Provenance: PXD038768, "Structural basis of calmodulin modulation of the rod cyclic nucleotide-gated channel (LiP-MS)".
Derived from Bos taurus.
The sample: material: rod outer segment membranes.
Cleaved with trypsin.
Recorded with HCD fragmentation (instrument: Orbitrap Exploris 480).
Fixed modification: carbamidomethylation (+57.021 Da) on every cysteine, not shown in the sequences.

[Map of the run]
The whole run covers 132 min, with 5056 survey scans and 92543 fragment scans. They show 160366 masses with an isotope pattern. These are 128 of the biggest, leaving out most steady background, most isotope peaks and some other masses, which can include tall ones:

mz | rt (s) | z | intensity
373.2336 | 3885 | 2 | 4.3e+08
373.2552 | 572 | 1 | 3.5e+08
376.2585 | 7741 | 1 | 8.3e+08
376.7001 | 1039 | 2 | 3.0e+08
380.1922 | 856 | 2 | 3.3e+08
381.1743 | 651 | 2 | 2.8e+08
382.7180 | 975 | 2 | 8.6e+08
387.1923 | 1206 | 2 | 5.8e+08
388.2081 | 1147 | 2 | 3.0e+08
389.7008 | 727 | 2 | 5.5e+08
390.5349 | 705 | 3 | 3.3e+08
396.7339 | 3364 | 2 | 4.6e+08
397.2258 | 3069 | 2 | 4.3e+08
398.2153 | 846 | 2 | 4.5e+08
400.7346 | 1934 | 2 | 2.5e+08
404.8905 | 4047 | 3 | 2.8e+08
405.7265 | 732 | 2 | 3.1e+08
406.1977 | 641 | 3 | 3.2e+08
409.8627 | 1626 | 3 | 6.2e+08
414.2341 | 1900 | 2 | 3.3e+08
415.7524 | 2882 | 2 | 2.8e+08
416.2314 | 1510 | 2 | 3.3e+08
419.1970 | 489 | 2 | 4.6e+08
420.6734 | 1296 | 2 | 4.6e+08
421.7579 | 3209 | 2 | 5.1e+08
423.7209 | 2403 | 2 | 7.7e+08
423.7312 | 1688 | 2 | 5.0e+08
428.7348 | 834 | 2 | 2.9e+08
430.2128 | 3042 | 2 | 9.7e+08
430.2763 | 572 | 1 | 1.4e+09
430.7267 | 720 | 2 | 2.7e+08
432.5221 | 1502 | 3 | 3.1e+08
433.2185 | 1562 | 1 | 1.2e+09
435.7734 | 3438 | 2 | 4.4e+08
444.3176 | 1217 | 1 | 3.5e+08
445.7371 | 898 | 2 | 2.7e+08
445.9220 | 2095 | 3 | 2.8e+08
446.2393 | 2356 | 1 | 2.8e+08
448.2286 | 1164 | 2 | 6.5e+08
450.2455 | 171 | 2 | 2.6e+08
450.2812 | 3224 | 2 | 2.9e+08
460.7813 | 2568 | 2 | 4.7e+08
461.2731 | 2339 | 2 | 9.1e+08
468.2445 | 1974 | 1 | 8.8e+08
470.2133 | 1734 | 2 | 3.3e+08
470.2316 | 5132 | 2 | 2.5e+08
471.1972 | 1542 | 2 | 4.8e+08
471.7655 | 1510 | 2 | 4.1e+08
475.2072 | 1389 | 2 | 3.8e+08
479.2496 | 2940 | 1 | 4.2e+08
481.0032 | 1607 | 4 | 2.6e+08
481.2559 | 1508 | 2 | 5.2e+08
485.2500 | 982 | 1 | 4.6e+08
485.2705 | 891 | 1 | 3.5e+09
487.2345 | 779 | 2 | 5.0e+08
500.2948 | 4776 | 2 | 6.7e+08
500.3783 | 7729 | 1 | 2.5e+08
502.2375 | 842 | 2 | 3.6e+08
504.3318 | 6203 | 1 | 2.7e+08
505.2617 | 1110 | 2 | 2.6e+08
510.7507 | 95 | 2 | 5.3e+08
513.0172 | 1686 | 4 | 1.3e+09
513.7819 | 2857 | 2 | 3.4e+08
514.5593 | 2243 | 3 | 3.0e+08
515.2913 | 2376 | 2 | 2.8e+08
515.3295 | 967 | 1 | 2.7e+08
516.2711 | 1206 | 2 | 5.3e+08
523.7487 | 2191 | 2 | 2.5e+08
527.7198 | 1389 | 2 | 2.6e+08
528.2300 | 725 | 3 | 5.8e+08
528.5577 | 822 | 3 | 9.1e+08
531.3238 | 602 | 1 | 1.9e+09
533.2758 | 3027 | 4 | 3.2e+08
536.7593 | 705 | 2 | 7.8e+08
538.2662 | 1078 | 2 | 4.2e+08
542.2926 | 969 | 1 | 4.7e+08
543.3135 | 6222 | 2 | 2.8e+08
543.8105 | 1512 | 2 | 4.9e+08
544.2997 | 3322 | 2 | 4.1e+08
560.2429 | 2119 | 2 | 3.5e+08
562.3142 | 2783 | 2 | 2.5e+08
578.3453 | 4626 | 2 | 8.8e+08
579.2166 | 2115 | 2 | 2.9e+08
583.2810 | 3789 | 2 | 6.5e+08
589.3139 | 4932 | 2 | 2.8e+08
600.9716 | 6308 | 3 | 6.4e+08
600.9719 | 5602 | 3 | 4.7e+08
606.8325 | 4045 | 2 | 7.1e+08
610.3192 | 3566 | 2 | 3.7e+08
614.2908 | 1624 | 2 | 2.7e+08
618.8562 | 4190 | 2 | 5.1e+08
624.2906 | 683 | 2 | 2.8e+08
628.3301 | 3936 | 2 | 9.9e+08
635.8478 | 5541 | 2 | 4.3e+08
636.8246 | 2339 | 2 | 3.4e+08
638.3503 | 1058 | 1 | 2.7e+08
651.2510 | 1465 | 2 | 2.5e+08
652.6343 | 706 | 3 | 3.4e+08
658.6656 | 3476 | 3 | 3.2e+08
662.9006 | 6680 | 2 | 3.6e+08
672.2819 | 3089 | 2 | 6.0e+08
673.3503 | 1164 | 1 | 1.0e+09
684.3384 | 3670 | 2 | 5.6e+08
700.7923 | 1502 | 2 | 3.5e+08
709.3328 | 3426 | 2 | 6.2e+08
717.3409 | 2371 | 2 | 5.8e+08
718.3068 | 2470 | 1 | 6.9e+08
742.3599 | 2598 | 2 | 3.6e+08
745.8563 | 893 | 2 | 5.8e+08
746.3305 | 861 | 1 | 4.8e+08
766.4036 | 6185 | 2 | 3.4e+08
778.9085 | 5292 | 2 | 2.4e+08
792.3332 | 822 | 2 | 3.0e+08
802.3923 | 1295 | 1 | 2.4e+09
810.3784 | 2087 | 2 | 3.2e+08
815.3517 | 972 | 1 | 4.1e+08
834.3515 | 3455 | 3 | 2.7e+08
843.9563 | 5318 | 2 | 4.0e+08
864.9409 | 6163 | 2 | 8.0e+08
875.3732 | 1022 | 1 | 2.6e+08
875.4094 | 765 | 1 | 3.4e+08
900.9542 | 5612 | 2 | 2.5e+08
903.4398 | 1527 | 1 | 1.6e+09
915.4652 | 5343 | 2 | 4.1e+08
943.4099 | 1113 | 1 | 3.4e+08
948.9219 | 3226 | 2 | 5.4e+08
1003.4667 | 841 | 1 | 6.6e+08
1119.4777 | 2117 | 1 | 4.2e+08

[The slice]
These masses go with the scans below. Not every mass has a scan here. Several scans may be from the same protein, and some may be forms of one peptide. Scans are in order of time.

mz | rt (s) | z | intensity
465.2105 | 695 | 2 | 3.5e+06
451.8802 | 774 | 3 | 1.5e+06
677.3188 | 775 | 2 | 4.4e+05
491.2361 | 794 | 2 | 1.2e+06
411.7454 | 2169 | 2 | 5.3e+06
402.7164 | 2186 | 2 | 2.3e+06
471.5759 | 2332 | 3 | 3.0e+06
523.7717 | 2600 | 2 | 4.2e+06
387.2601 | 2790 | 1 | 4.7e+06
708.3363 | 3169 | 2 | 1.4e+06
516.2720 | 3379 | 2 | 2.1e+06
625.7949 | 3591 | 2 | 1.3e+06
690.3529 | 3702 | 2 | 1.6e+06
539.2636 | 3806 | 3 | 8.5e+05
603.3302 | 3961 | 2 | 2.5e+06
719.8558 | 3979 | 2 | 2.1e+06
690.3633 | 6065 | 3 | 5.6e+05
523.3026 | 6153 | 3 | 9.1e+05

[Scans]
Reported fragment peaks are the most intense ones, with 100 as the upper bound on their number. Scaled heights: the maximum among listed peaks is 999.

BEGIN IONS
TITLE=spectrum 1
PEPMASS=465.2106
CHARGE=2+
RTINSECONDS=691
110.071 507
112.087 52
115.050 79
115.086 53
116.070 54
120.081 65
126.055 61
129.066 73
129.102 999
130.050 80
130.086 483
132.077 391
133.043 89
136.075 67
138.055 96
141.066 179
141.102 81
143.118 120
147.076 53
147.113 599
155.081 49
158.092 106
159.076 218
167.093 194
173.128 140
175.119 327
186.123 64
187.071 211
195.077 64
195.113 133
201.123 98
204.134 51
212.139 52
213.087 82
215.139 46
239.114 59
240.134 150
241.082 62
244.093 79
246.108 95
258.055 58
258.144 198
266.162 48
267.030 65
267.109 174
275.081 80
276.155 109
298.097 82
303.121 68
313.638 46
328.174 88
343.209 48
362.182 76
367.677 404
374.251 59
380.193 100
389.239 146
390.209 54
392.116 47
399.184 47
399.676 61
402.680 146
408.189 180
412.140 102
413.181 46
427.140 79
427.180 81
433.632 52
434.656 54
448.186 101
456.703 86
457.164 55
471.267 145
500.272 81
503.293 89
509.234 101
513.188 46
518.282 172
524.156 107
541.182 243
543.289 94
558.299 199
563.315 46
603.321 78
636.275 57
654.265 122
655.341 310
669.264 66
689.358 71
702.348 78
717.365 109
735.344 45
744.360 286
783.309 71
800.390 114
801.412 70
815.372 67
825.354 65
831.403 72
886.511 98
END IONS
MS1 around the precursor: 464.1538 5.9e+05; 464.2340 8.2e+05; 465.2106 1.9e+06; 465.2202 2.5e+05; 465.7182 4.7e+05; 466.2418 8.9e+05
Candidate peptides:
  NCHELEK, 0.99
Protein: F-box/LRR-repeat protein 20 (FBXL20, Q58DG6)
Peak assignments: imm(H) (110.071), y1-H2O (129.102), y1-NH3 (130.086), imm(C(cam)) (133.043), y1 (147.113), b2-NH3 (258.055), y2-H2O (258.144), b2 (275.081), y2 (276.155), y5^2+ (328.174), int HEL-H2O (362.182), int HEL (380.193), y3 (389.239), y6-H2O^2+ (399.184), y6-NH3^2+ (399.676), y6^2+ (408.189), b3 (412.140), int CHE (427.140), p-NH3^2+ (456.703), y4-H2O (500.272), int HELE (509.234), a4 (513.188), y4 (518.282), b4-NH3 (524.156), b4 (541.182), b5 (654.265), y5 (655.341), b6 (783.309), y6 (815.372)

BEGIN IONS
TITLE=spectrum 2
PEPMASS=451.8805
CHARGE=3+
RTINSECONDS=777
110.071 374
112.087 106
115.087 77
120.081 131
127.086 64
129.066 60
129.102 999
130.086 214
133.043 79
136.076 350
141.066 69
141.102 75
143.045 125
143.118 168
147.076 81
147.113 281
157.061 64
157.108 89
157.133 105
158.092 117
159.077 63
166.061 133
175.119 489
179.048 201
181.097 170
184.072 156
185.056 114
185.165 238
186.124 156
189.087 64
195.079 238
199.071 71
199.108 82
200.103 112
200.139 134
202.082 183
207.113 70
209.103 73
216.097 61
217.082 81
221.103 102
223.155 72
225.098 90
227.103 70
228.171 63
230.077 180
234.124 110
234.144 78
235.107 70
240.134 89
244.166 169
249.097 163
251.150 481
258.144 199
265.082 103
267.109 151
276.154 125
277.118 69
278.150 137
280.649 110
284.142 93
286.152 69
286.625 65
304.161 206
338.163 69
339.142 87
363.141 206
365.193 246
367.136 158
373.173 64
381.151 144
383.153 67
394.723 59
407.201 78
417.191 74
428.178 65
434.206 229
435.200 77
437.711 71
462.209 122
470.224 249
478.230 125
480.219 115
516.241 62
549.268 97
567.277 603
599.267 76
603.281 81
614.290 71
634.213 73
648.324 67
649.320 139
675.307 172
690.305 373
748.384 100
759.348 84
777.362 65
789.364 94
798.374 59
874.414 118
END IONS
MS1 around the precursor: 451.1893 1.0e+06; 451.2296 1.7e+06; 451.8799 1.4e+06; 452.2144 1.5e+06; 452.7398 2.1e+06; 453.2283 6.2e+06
Candidate peptides:
  EHNVPEEKDEK, 0.99
Protein: Syntaxin-binding protein 5 (STXBP5, E1BNK4)
Peak assignments: imm(H) (110.071), y1-H2O (129.102), y1-NH3 (130.086), y1 (147.113), b2-H2O (249.097), y2-H2O (258.144), b2 (267.109), y2 (276.154), b3-H2O (363.141), y3-H2O (373.173), b3 (381.151), y7^2+ (437.711), b4-H2O (462.209), b4 (480.219), y5 (648.324), y6-H2O (759.348), y6 (777.362), y7 (874.414)

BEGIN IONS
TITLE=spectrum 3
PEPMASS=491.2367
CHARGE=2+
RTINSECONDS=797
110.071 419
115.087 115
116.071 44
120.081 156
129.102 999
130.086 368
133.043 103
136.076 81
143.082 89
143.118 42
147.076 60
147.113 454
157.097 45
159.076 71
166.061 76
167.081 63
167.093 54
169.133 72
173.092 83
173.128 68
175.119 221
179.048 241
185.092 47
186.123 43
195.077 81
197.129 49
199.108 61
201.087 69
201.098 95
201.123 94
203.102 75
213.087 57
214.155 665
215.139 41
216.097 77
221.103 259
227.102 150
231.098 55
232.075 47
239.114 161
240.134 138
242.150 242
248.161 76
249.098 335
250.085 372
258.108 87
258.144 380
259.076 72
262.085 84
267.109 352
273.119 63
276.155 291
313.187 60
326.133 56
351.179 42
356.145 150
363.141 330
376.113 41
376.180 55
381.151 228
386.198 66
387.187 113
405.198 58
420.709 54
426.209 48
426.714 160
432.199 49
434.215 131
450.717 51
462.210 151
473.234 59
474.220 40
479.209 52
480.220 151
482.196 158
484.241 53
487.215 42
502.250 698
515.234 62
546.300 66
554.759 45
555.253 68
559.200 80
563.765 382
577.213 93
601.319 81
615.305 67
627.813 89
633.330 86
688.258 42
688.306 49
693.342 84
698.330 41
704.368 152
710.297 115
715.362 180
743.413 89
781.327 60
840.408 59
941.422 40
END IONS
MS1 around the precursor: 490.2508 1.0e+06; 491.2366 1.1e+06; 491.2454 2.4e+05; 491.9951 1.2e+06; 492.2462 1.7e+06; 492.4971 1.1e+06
Against scan 2, this peptide measures about 372.16 Da lighter. Shared peaks include that scan's b2, b3, b4, y1 and y2. Moved by the same mass: that scan's y6 to 405.198 (y3 here), y7 to 502.250 (y4 here).
Candidate peptides:
  EHNVPEEK, 0.99
Protein: Syntaxin-binding protein 5 (STXBP5, E1BNK4)
Peak assignments: imm(H) (110.071), y1-H2O (129.102), y1-NH3 (130.086), y1 (147.113), a2 (239.114), b2-H2O (249.098), y2-H2O (258.144), b2 (267.109), y2 (276.155), int HNV (351.179), int PEE (356.145), b3-H2O (363.141), b3 (381.151), y3-H2O (387.187), y3 (405.198), y7^2+ (426.714), b4-H2O (462.210), b4 (480.220), y4-H2O (484.241), y4 (502.250), y5 (601.319), b6-H2O (688.306), y6-NH3 (698.330), y6 (715.362)

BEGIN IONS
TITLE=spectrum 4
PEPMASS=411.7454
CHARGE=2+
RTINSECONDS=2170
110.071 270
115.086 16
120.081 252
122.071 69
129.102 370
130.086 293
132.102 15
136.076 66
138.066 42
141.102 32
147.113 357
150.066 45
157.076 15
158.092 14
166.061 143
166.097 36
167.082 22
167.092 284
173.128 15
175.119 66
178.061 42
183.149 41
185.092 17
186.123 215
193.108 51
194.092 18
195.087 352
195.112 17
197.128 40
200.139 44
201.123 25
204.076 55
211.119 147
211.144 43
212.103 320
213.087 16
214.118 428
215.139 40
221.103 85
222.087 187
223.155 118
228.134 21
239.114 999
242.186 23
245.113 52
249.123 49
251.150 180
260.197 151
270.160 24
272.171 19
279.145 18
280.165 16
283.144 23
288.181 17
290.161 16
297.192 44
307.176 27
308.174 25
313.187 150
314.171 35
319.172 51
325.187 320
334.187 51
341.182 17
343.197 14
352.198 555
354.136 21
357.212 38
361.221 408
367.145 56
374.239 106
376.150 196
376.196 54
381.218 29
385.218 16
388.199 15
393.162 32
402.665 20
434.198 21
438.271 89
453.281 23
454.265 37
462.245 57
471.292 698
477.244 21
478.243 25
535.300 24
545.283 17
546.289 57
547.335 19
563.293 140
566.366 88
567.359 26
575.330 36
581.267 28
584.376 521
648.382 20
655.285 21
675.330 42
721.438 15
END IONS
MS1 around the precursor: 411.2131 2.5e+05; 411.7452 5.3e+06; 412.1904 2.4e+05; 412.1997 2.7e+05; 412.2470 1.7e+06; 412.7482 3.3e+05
Candidate peptides:
  THLPNIK, 0.99
Protein: F-box/LRR-repeat protein 20 (FBXL20, Q58DG6)
Peak assignments: imm(H) (110.071), y1-H2O (129.102), y1-NH3 (130.086), y1 (147.113), int LP-CO (183.149), int NI-CO (200.139), a2 (211.119), int LP (211.144), int PN (212.103), b2-H2O (221.103), int HL-CO (223.155), int NI (228.134), b2 (239.114), y2-H2O (242.186), int HL (251.150), y2 (260.197), int LPN (325.187), b3-H2O (334.187), b3 (352.198), y3-NH3 (357.212), y6^2+ (361.221), y3 (374.239), int LPNI (438.271), y4-H2O (453.281), y4-NH3 (454.265), int HLPN (462.245), y4 (471.292), a5 (535.300), b5-H2O (545.283), b5 (563.293), y5 (584.376), y6 (721.438)

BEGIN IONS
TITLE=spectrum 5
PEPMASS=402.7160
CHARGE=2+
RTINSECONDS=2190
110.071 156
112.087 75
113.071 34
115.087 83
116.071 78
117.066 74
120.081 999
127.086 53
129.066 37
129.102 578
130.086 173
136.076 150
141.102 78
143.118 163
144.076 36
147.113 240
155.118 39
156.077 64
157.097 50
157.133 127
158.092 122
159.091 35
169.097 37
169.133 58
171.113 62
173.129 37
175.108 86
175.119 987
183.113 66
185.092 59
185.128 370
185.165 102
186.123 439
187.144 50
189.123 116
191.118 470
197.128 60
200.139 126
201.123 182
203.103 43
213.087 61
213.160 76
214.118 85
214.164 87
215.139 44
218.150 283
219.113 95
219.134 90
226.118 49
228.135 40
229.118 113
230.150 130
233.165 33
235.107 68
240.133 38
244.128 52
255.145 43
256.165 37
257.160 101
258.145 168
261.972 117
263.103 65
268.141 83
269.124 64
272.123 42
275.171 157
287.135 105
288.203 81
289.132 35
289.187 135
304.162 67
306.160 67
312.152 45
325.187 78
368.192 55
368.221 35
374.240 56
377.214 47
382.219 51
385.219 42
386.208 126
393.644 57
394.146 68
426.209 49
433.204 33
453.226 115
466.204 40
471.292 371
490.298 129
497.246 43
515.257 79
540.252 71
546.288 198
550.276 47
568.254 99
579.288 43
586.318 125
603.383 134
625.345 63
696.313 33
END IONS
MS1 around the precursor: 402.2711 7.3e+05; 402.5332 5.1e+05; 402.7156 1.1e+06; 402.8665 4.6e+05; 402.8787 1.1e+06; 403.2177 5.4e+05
Candidate peptides:
  AFDPVQK, 0.80
  another sequence or form, 0.20
Protein: Syntaxin-binding protein 5 (STXBP5, E1BNK4), if the peptide is right
Peak assignments: imm(F) (120.081), y1-H2O (129.102), y1-NH3 (130.086), y1 (147.113), a2 (191.118), b2 (219.113), y2-H2O (257.160), y2-NH3 (258.145), y2 (275.171), int DPV (312.152), int PVQ (325.187), y3 (374.240), y4 (471.292), y5 (586.318)

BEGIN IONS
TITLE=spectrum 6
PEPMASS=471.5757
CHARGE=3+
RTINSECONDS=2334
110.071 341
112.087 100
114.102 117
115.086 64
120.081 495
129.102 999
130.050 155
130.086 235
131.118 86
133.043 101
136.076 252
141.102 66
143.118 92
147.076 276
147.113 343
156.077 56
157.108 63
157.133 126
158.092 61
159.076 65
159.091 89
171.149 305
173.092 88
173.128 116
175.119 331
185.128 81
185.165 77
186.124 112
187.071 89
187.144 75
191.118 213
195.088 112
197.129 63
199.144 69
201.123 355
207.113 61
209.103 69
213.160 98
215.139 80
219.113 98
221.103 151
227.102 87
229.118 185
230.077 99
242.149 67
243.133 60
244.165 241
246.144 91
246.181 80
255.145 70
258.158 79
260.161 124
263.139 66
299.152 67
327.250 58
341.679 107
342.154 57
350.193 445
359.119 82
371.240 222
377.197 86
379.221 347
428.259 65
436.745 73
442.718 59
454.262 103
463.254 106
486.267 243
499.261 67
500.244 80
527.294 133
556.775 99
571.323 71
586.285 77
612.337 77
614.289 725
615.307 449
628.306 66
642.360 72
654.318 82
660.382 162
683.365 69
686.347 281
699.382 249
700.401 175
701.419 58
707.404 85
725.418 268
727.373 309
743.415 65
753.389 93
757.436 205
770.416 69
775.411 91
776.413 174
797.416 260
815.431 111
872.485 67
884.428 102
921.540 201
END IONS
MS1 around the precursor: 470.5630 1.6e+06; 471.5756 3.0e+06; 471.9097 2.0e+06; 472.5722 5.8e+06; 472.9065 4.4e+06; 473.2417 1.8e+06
Candidate peptides:
  RSRESLSVDVVK plus a calcium ion in place of two protons (+37.947 Da), site not determined, 0.40
  another sequence or form, 0.60
Protein: Kinesin light chain (KLC1, A0AAA9SC40), if the peptide is right
Peak assignments: imm(R-NH3) (112.087), y1-H2O (129.102), y1-NH3 (130.086), y1 (147.113), y3^2+ (173.128), y2 (246.181), y5^2+ (299.152), y8^2+ (442.718), y7 (797.416), y8 (884.428)

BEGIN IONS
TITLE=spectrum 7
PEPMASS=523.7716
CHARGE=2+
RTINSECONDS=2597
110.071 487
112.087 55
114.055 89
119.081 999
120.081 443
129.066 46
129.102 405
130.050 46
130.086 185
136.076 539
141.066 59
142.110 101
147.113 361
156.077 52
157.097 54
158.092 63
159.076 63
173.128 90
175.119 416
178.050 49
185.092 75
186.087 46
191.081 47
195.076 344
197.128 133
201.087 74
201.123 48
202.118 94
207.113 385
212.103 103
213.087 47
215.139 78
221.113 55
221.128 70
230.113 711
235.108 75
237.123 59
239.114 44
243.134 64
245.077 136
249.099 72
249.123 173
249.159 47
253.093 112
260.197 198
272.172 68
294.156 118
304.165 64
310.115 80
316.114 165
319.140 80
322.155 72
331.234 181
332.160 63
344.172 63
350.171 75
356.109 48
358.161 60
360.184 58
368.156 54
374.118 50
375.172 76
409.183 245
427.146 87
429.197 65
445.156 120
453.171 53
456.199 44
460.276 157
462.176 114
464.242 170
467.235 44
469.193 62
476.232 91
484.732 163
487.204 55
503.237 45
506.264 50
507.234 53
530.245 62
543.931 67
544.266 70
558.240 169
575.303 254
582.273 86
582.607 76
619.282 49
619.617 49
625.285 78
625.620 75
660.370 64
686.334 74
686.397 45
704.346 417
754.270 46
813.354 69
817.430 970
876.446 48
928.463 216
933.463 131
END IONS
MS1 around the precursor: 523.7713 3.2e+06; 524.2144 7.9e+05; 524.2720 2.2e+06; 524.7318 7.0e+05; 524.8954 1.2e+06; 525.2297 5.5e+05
Candidate peptides:
  TQLEDEALK, 0.99
Protein: F-box/LRR-repeat protein 20 (FBXL20, Q58DG6) (or a close relative)
Peak assignments: y1-H2O (129.102), y1-NH3 (130.086), y1 (147.113), a2 (202.118), b2-H2O (212.103), b2-NH3 (213.087), b2 (230.113), y2 (260.197), int DEA (316.114), y3 (331.234), int EDE-H2O (356.109), int LED (358.161), int EDE (374.118), int DEAL (429.197), int EDEA (445.156), y4 (460.276), y8-H2O^2+ (464.242), int LEDE (487.204), y5 (575.303), y6-H2O (686.334), y6 (704.346), y7 (817.430), y8-NH3 (928.463)

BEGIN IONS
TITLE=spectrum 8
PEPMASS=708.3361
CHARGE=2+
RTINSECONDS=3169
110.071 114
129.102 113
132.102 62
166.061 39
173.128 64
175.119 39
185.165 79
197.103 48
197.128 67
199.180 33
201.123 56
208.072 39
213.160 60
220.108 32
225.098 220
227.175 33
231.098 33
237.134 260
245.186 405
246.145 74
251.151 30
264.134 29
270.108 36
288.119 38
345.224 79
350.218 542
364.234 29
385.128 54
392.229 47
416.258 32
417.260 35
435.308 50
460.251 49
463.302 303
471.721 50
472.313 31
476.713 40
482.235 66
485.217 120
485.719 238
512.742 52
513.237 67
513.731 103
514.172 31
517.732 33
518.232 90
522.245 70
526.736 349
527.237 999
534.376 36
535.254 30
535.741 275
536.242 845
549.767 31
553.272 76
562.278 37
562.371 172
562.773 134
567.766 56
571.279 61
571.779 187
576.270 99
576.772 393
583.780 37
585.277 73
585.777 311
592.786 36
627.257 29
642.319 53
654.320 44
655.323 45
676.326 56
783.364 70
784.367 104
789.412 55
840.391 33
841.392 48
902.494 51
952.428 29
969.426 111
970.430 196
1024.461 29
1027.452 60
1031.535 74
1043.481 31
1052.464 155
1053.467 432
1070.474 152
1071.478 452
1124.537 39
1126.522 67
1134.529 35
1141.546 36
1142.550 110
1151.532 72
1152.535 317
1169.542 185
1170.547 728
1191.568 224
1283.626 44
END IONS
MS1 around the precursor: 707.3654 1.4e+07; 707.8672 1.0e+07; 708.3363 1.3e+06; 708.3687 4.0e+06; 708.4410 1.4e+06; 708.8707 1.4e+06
Candidate peptides:
  SHCELITDDGIR, 0.90
Protein: F-box/LRR-repeat protein 20 (FBXL20, Q58DG6)
Peak assignments: imm(H) (110.071), y1 (175.119), a2 (197.103), b2 (225.098), y3 (345.224), b3 (385.128), y4 (460.251), b4 (514.172), b5 (627.257), y6 (676.326), y7 (789.412), b7 (841.392), y8 (902.494), y9 (1031.535), y10 (1191.568)

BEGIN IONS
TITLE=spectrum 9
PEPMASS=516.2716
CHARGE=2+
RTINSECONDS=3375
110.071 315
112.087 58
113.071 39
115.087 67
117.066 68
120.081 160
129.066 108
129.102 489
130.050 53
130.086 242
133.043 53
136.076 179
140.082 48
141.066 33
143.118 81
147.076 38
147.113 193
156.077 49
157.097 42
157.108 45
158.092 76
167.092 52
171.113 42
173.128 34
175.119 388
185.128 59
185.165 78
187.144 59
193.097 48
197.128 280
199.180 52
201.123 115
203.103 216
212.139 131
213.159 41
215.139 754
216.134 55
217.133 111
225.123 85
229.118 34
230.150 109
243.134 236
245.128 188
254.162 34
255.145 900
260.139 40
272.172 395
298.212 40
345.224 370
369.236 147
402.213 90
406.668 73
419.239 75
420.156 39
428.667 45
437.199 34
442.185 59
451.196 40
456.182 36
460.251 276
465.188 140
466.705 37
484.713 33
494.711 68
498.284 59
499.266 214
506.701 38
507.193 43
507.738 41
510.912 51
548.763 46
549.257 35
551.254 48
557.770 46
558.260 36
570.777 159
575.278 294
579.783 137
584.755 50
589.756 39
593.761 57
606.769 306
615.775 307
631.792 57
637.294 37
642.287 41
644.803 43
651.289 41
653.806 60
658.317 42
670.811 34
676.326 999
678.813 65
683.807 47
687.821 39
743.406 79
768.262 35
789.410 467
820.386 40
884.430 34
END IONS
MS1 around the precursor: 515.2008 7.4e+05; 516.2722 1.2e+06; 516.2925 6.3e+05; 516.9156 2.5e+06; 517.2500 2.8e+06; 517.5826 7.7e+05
Against scan 8, this peptide measures about 384.13 Da lighter. Recurring here: that scan's y1, y3, y4, y6 and y7. Shifted by that mass: that scan's b5 to 243.134 (b2 here).
Candidate peptides:
  ELITDDGIR, 0.99
Protein: F-box/LRR-repeat protein 20 (FBXL20, Q58DG6)
Peak assignments: imm(R-NH3) (112.087), y1-H2O (157.108), y1-NH3 (158.092), y1 (175.119), a2 (215.139), b2-H2O (225.123), b2 (243.134), y3 (345.224), y4 (460.251), y5 (575.278), y6-H2O (658.317), y6 (676.326), y7 (789.410)

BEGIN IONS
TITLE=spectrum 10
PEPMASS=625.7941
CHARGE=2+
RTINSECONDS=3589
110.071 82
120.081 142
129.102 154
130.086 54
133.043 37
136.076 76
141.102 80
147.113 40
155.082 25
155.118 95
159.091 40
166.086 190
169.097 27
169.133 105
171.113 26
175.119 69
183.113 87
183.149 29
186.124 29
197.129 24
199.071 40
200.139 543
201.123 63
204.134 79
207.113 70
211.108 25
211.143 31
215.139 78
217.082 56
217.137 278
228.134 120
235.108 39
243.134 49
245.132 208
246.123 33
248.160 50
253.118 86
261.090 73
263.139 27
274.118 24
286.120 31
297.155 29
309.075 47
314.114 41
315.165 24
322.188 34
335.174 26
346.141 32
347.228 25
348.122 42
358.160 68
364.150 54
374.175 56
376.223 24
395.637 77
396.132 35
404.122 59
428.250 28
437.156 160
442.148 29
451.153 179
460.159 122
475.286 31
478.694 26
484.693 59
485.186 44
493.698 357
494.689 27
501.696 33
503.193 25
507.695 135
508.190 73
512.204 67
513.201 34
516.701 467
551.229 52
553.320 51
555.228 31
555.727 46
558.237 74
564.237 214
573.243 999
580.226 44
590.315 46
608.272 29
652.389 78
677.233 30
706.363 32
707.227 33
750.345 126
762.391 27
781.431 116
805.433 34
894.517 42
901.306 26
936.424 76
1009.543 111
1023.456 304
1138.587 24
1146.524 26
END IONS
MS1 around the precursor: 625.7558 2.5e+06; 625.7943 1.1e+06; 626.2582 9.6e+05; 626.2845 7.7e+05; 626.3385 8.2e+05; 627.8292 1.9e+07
Candidate peptides:
  NISWCDQVTK, 0.99
Protein: F-box/LRR-repeat protein 20 (FBXL20, Q58DG6)
Peak assignments: y1-H2O (129.102), y1-NH3 (130.086), imm(C(cam)) (133.043), y1 (147.113), imm(W) (159.091), a2 (200.139), b2-NH3 (211.108), b2 (228.134), y2 (248.160), b3-H2O (297.155), b3 (315.165), y3 (347.228), y4 (475.286), y5 (590.315), y6 (750.345), y7 (936.424), y8 (1023.456)

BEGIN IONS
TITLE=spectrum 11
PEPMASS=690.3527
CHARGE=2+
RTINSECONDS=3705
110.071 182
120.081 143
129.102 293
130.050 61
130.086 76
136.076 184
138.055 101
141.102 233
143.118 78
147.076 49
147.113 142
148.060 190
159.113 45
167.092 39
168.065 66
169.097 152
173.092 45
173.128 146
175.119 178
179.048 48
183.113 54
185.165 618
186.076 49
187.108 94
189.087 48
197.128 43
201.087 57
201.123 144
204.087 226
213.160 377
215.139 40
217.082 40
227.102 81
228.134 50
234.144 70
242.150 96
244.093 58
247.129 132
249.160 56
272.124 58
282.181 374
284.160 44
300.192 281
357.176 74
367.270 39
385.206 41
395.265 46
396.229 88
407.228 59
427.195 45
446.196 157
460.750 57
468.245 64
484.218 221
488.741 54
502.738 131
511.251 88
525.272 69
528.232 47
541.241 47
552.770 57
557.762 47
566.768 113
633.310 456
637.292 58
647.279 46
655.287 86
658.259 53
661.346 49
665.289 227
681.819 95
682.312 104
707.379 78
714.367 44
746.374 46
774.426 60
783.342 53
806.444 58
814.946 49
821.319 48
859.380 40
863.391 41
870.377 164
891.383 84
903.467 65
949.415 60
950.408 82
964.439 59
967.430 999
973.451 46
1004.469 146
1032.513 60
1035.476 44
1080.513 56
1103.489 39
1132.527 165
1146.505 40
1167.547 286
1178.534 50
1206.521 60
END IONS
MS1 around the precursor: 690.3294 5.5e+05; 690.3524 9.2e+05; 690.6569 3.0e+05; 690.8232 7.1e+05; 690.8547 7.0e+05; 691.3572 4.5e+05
Candidate peptides:
  VISLPSQNCAYK, 0.99
Protein: Syntaxin-binding protein 5 (STXBP5, E1BNK4)
Peak assignments: y1-H2O (129.102), y1-NH3 (130.086), imm(Y) (136.076), y1 (147.113), a2 (185.165), b2 (213.160), b3-H2O (282.181), b3 (300.192), int SLPS (385.206), b4-H2O (395.265), int PSQN (427.195), y8^2+ (484.218), y4 (541.241), y5 (655.287), int PSQNCA (658.259), y6 (783.342), y7 (870.377), y8-H2O (949.415), y8-NH3 (950.408), y8 (967.430), y9 (1080.513), y10 (1167.547)

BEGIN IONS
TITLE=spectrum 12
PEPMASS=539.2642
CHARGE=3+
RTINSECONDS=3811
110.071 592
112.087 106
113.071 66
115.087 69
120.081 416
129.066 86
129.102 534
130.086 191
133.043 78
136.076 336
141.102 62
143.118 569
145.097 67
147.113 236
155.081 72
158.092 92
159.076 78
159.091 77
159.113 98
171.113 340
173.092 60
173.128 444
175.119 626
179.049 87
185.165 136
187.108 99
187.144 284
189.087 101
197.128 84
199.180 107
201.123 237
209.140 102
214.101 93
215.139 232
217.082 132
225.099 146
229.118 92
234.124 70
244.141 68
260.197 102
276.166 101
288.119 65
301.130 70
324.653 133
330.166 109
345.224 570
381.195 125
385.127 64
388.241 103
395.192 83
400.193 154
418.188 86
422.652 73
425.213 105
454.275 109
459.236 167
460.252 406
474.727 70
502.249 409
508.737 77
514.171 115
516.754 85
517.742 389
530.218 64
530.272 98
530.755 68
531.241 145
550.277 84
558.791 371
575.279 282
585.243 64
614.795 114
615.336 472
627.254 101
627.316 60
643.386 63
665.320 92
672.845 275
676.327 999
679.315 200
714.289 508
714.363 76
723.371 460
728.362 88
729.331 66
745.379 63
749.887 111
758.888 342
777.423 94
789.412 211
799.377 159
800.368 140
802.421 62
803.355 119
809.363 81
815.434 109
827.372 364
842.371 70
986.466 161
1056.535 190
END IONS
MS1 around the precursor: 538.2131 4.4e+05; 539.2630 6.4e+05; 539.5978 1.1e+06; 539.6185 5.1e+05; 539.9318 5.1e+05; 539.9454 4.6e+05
Against scan 8, the neutral mass is about 200.11 Da heavier. Shared peaks include that scan's y1, y3, y4, y6 and y7. Moved by the same mass: scan 8's b2 to 425.213 (b4 here), b3 to 585.243 (b5 here), b4 to 714.289 (b6 here), b5 to 827.372 (b7 here).
Candidate peptides:
  SLSHCELITDDGIR, 0.99
Protein: F-box/LRR-repeat protein 20 (FBXL20, Q58DG6)
Peak assignments: imm(H) (110.071), imm(R-NH3) (112.087), imm(C(cam)) (133.043), y1-NH3 (158.092), a2 (173.128), y1 (175.119), b2 (201.123), int ITD (330.166), y3 (345.224), int SHC (385.127), b4 (425.213), y4 (460.252), int SHCE (514.171), y5 (575.279), b5 (585.243), y6 (676.327), b6 (714.289), y7 (789.412), a7 (799.377), b7-H2O (809.363), b7 (827.372)

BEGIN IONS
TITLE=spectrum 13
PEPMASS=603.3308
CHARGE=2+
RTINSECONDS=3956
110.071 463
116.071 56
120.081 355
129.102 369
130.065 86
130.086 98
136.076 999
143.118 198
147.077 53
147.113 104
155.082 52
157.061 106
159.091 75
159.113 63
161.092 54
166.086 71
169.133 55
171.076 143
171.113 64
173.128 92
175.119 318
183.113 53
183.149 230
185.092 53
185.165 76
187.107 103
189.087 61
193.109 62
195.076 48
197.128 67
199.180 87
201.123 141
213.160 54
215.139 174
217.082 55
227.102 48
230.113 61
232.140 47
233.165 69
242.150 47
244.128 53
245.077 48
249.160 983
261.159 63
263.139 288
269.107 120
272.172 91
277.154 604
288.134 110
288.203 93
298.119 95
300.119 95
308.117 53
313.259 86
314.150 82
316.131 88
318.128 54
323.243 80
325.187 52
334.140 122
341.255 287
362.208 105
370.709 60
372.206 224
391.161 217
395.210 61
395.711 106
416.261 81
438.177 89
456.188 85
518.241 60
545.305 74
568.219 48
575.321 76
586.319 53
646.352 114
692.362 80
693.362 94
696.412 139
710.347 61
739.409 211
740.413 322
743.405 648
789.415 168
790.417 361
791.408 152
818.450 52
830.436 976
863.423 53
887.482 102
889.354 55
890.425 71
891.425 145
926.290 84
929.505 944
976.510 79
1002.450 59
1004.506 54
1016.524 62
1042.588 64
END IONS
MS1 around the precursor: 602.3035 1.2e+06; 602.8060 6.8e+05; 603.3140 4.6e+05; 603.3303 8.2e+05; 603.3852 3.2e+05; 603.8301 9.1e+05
Candidate peptides:
  YLVSPTEIQR, 0.99
Protein: Syntaxin-binding protein 5 (STXBP5, E1BNK4)
Peak assignments: imm(Y) (136.076), y1 (175.119), a2 (249.160), b2 (277.154), y6^2+ (372.206), y3 (416.261), y4 (545.305), y5 (646.352), y6 (743.405), y7 (830.436), y8 (929.505), y9 (1042.588)

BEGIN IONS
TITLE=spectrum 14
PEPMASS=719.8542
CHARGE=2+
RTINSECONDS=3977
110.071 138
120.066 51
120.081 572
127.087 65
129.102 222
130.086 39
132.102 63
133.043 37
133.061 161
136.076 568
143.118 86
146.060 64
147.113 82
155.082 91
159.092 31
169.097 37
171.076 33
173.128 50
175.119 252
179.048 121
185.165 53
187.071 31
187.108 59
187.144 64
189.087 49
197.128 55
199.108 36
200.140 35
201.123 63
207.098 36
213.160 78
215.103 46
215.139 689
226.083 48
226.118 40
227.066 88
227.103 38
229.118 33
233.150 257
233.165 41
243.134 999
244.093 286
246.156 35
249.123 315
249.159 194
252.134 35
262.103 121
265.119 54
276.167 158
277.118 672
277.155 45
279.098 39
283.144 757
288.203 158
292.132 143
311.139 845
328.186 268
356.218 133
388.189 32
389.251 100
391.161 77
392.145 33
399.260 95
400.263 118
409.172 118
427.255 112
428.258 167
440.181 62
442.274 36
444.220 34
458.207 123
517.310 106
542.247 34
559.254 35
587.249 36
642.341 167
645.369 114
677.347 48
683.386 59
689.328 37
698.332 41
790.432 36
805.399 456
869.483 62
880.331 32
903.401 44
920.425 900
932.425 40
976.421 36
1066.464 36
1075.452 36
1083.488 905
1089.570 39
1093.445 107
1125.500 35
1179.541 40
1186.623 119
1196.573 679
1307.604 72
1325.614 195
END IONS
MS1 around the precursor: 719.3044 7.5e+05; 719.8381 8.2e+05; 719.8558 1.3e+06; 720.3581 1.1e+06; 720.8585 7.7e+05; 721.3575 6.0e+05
Candidate peptides:
  IELYDCQQITR, 0.99
Protein: F-box/LRR-repeat protein 20 (FBXL20, Q58DG6)
Peak assignments: imm(C(cam)) (133.043), imm(Y) (136.076), y1 (175.119), a2 (215.139), b2 (243.134), int LY-CO (249.159), y2 (276.167), int LY (277.155), int YD (279.098), b3 (356.218), y3 (389.251), y4 (517.310), y8^2+ (542.247), y5 (645.369), y6 (805.399), y7-NH3 (903.401), y7 (920.425), y8-NH3 (1066.464), y8 (1083.488), y9-NH3 (1179.541), y9 (1196.573), y10-H2O (1307.604), y10 (1325.614)

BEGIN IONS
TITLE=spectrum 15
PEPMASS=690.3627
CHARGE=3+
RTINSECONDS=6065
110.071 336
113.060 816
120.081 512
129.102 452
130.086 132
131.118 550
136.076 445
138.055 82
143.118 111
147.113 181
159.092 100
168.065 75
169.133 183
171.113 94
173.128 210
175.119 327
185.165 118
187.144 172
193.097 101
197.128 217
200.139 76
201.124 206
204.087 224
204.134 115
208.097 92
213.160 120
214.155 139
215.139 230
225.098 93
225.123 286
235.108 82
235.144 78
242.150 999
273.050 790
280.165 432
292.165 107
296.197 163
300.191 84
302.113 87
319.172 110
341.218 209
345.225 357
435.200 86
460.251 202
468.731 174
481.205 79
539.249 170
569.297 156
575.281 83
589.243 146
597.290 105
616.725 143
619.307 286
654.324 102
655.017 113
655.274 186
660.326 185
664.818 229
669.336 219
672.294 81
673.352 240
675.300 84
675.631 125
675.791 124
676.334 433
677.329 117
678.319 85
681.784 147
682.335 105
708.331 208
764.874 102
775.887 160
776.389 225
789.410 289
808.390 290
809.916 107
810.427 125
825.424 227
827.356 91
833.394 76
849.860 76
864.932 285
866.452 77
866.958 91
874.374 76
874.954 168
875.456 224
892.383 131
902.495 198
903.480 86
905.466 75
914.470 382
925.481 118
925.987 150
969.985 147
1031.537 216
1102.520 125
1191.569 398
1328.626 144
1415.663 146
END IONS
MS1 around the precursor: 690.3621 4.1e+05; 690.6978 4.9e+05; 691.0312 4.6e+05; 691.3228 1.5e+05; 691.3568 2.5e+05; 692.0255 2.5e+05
Relative to scan 12, this peptide measures about 453.30 Da heavier. Shared peaks include that scan's y1, y3, y4, y5 and y7.
Candidate peptides:
  LQVLSLSHCELITDDGIR, 0.99
Protein: F-box/LRR-repeat protein 20 (FBXL20, Q58DG6)
Peak assignments: imm(H) (110.071), y1 (175.119), a2 (214.155), b2-NH3 (225.123), b2 (242.150), int VLS (300.191), b3 (341.218), y3 (345.225), y4 (460.251), y5 (575.281), y11^2+ (664.818), y12^2+ (708.331), y13^2+ (764.874), y7 (789.410), y14^2+ (808.390), y15^2+ (864.932), y8 (902.495), y16-H2O^2+ (905.466), y16^2+ (914.470), y17-NH3^2+ (969.985), y9 (1031.537), y10 (1191.569), y11 (1328.626), y12 (1415.663)

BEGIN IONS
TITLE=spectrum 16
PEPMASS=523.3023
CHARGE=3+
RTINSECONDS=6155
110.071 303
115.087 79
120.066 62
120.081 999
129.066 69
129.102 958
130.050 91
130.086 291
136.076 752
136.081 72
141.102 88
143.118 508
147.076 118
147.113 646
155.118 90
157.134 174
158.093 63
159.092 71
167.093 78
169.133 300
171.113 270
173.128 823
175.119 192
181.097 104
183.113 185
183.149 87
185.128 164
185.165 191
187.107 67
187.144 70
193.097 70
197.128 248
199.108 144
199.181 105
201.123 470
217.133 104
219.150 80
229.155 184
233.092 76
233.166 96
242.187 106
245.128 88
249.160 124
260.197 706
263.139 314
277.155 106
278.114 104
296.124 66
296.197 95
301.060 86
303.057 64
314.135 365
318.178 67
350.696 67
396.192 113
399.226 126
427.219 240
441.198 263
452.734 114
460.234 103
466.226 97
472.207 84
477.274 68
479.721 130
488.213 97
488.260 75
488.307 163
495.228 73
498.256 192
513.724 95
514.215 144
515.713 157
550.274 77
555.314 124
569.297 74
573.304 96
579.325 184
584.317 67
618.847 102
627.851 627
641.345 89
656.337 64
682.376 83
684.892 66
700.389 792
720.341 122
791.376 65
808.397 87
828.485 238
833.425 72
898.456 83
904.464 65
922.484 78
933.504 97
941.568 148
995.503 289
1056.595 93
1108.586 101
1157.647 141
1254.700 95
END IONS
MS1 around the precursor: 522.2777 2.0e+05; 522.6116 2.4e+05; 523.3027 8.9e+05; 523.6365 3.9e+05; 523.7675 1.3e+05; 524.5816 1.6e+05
Candidate peptides:
  LSLPTDLKPDLDIK, 0.99
Protein: Syntaxin-binding protein 5 (STXBP5, E1BNK4)
Peak assignments: y1-H2O (129.102), y1-NH3 (130.086), y1 (147.113), a2 (173.128), b2-H2O (183.113), b2 (201.123), y2-H2O (242.187), y2 (260.197), int PTD-H2O (296.124), b3-H2O (296.197), int PTD (314.135), y6^2+ (350.696), int SLPT (399.226), int LPTD (427.219), int PDLD (441.198), y4 (488.307), int PTDLK (555.314), y10^2+ (579.325), y11-H2O^2+ (618.847), y11^2+ (627.851), y6-H2O (682.376), y6 (700.389), y7 (828.485), y8 (941.568), y9 (1056.595), y10 (1157.647), y11 (1254.700)

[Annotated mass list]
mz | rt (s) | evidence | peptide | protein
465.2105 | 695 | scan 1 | NCHELEK | FBXL20
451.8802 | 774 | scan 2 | EHNVPEEKDEK | STXBP5
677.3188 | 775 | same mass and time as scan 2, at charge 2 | EHNVPEEKDEK | STXBP5
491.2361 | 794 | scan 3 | EHNVPEEK | STXBP5
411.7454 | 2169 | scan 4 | THLPNIK | FBXL20
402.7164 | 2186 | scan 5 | AFDPVQK (uncertain) | STXBP5, if the peptide is right
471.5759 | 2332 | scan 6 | RSRESLSVDVVK and a calcium ion in place of two protons (+37.947 Da), position not fixed by the fragments (only a guess) | KLC1, if the peptide is right
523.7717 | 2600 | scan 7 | TQLEDEALK | FBXL20 (or a close relative)
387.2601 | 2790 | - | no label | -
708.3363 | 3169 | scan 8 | SHCELITDDGIR | FBXL20
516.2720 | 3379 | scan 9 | ELITDDGIR | FBXL20
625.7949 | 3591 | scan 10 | NISWCDQVTK | FBXL20
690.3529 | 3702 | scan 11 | VISLPSQNCAYK | STXBP5
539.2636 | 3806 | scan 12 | SLSHCELITDDGIR | FBXL20
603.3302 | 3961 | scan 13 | YLVSPTEIQR | STXBP5
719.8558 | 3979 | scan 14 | IELYDCQQITR | FBXL20
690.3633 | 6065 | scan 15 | LQVLSLSHCELITDDGIR | FBXL20
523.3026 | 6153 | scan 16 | LSLPTDLKPDLDIK | STXBP5

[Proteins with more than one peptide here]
- Scans 1, 4, 7, 8, 9, 10, 12, 14 and 15: 9 peptides of F-box/LRR-repeat protein 20 (FBXL20, Q58DG6). These scans cover residues 175-184, 206-214, 297-303, 327-344, 384-394 and 402-408 of its 436 residues. 1 of the peptides could also come from a close relative.
- Scans 2, 3, 11, 13 and 16: 5 peptides of Syntaxin-binding protein 5 (STXBP5, E1BNK4). These scans cover residues 758-771, 880-890, 925-936 and 1006-1015 of its 1151 residues. Scan 5 may belong here too.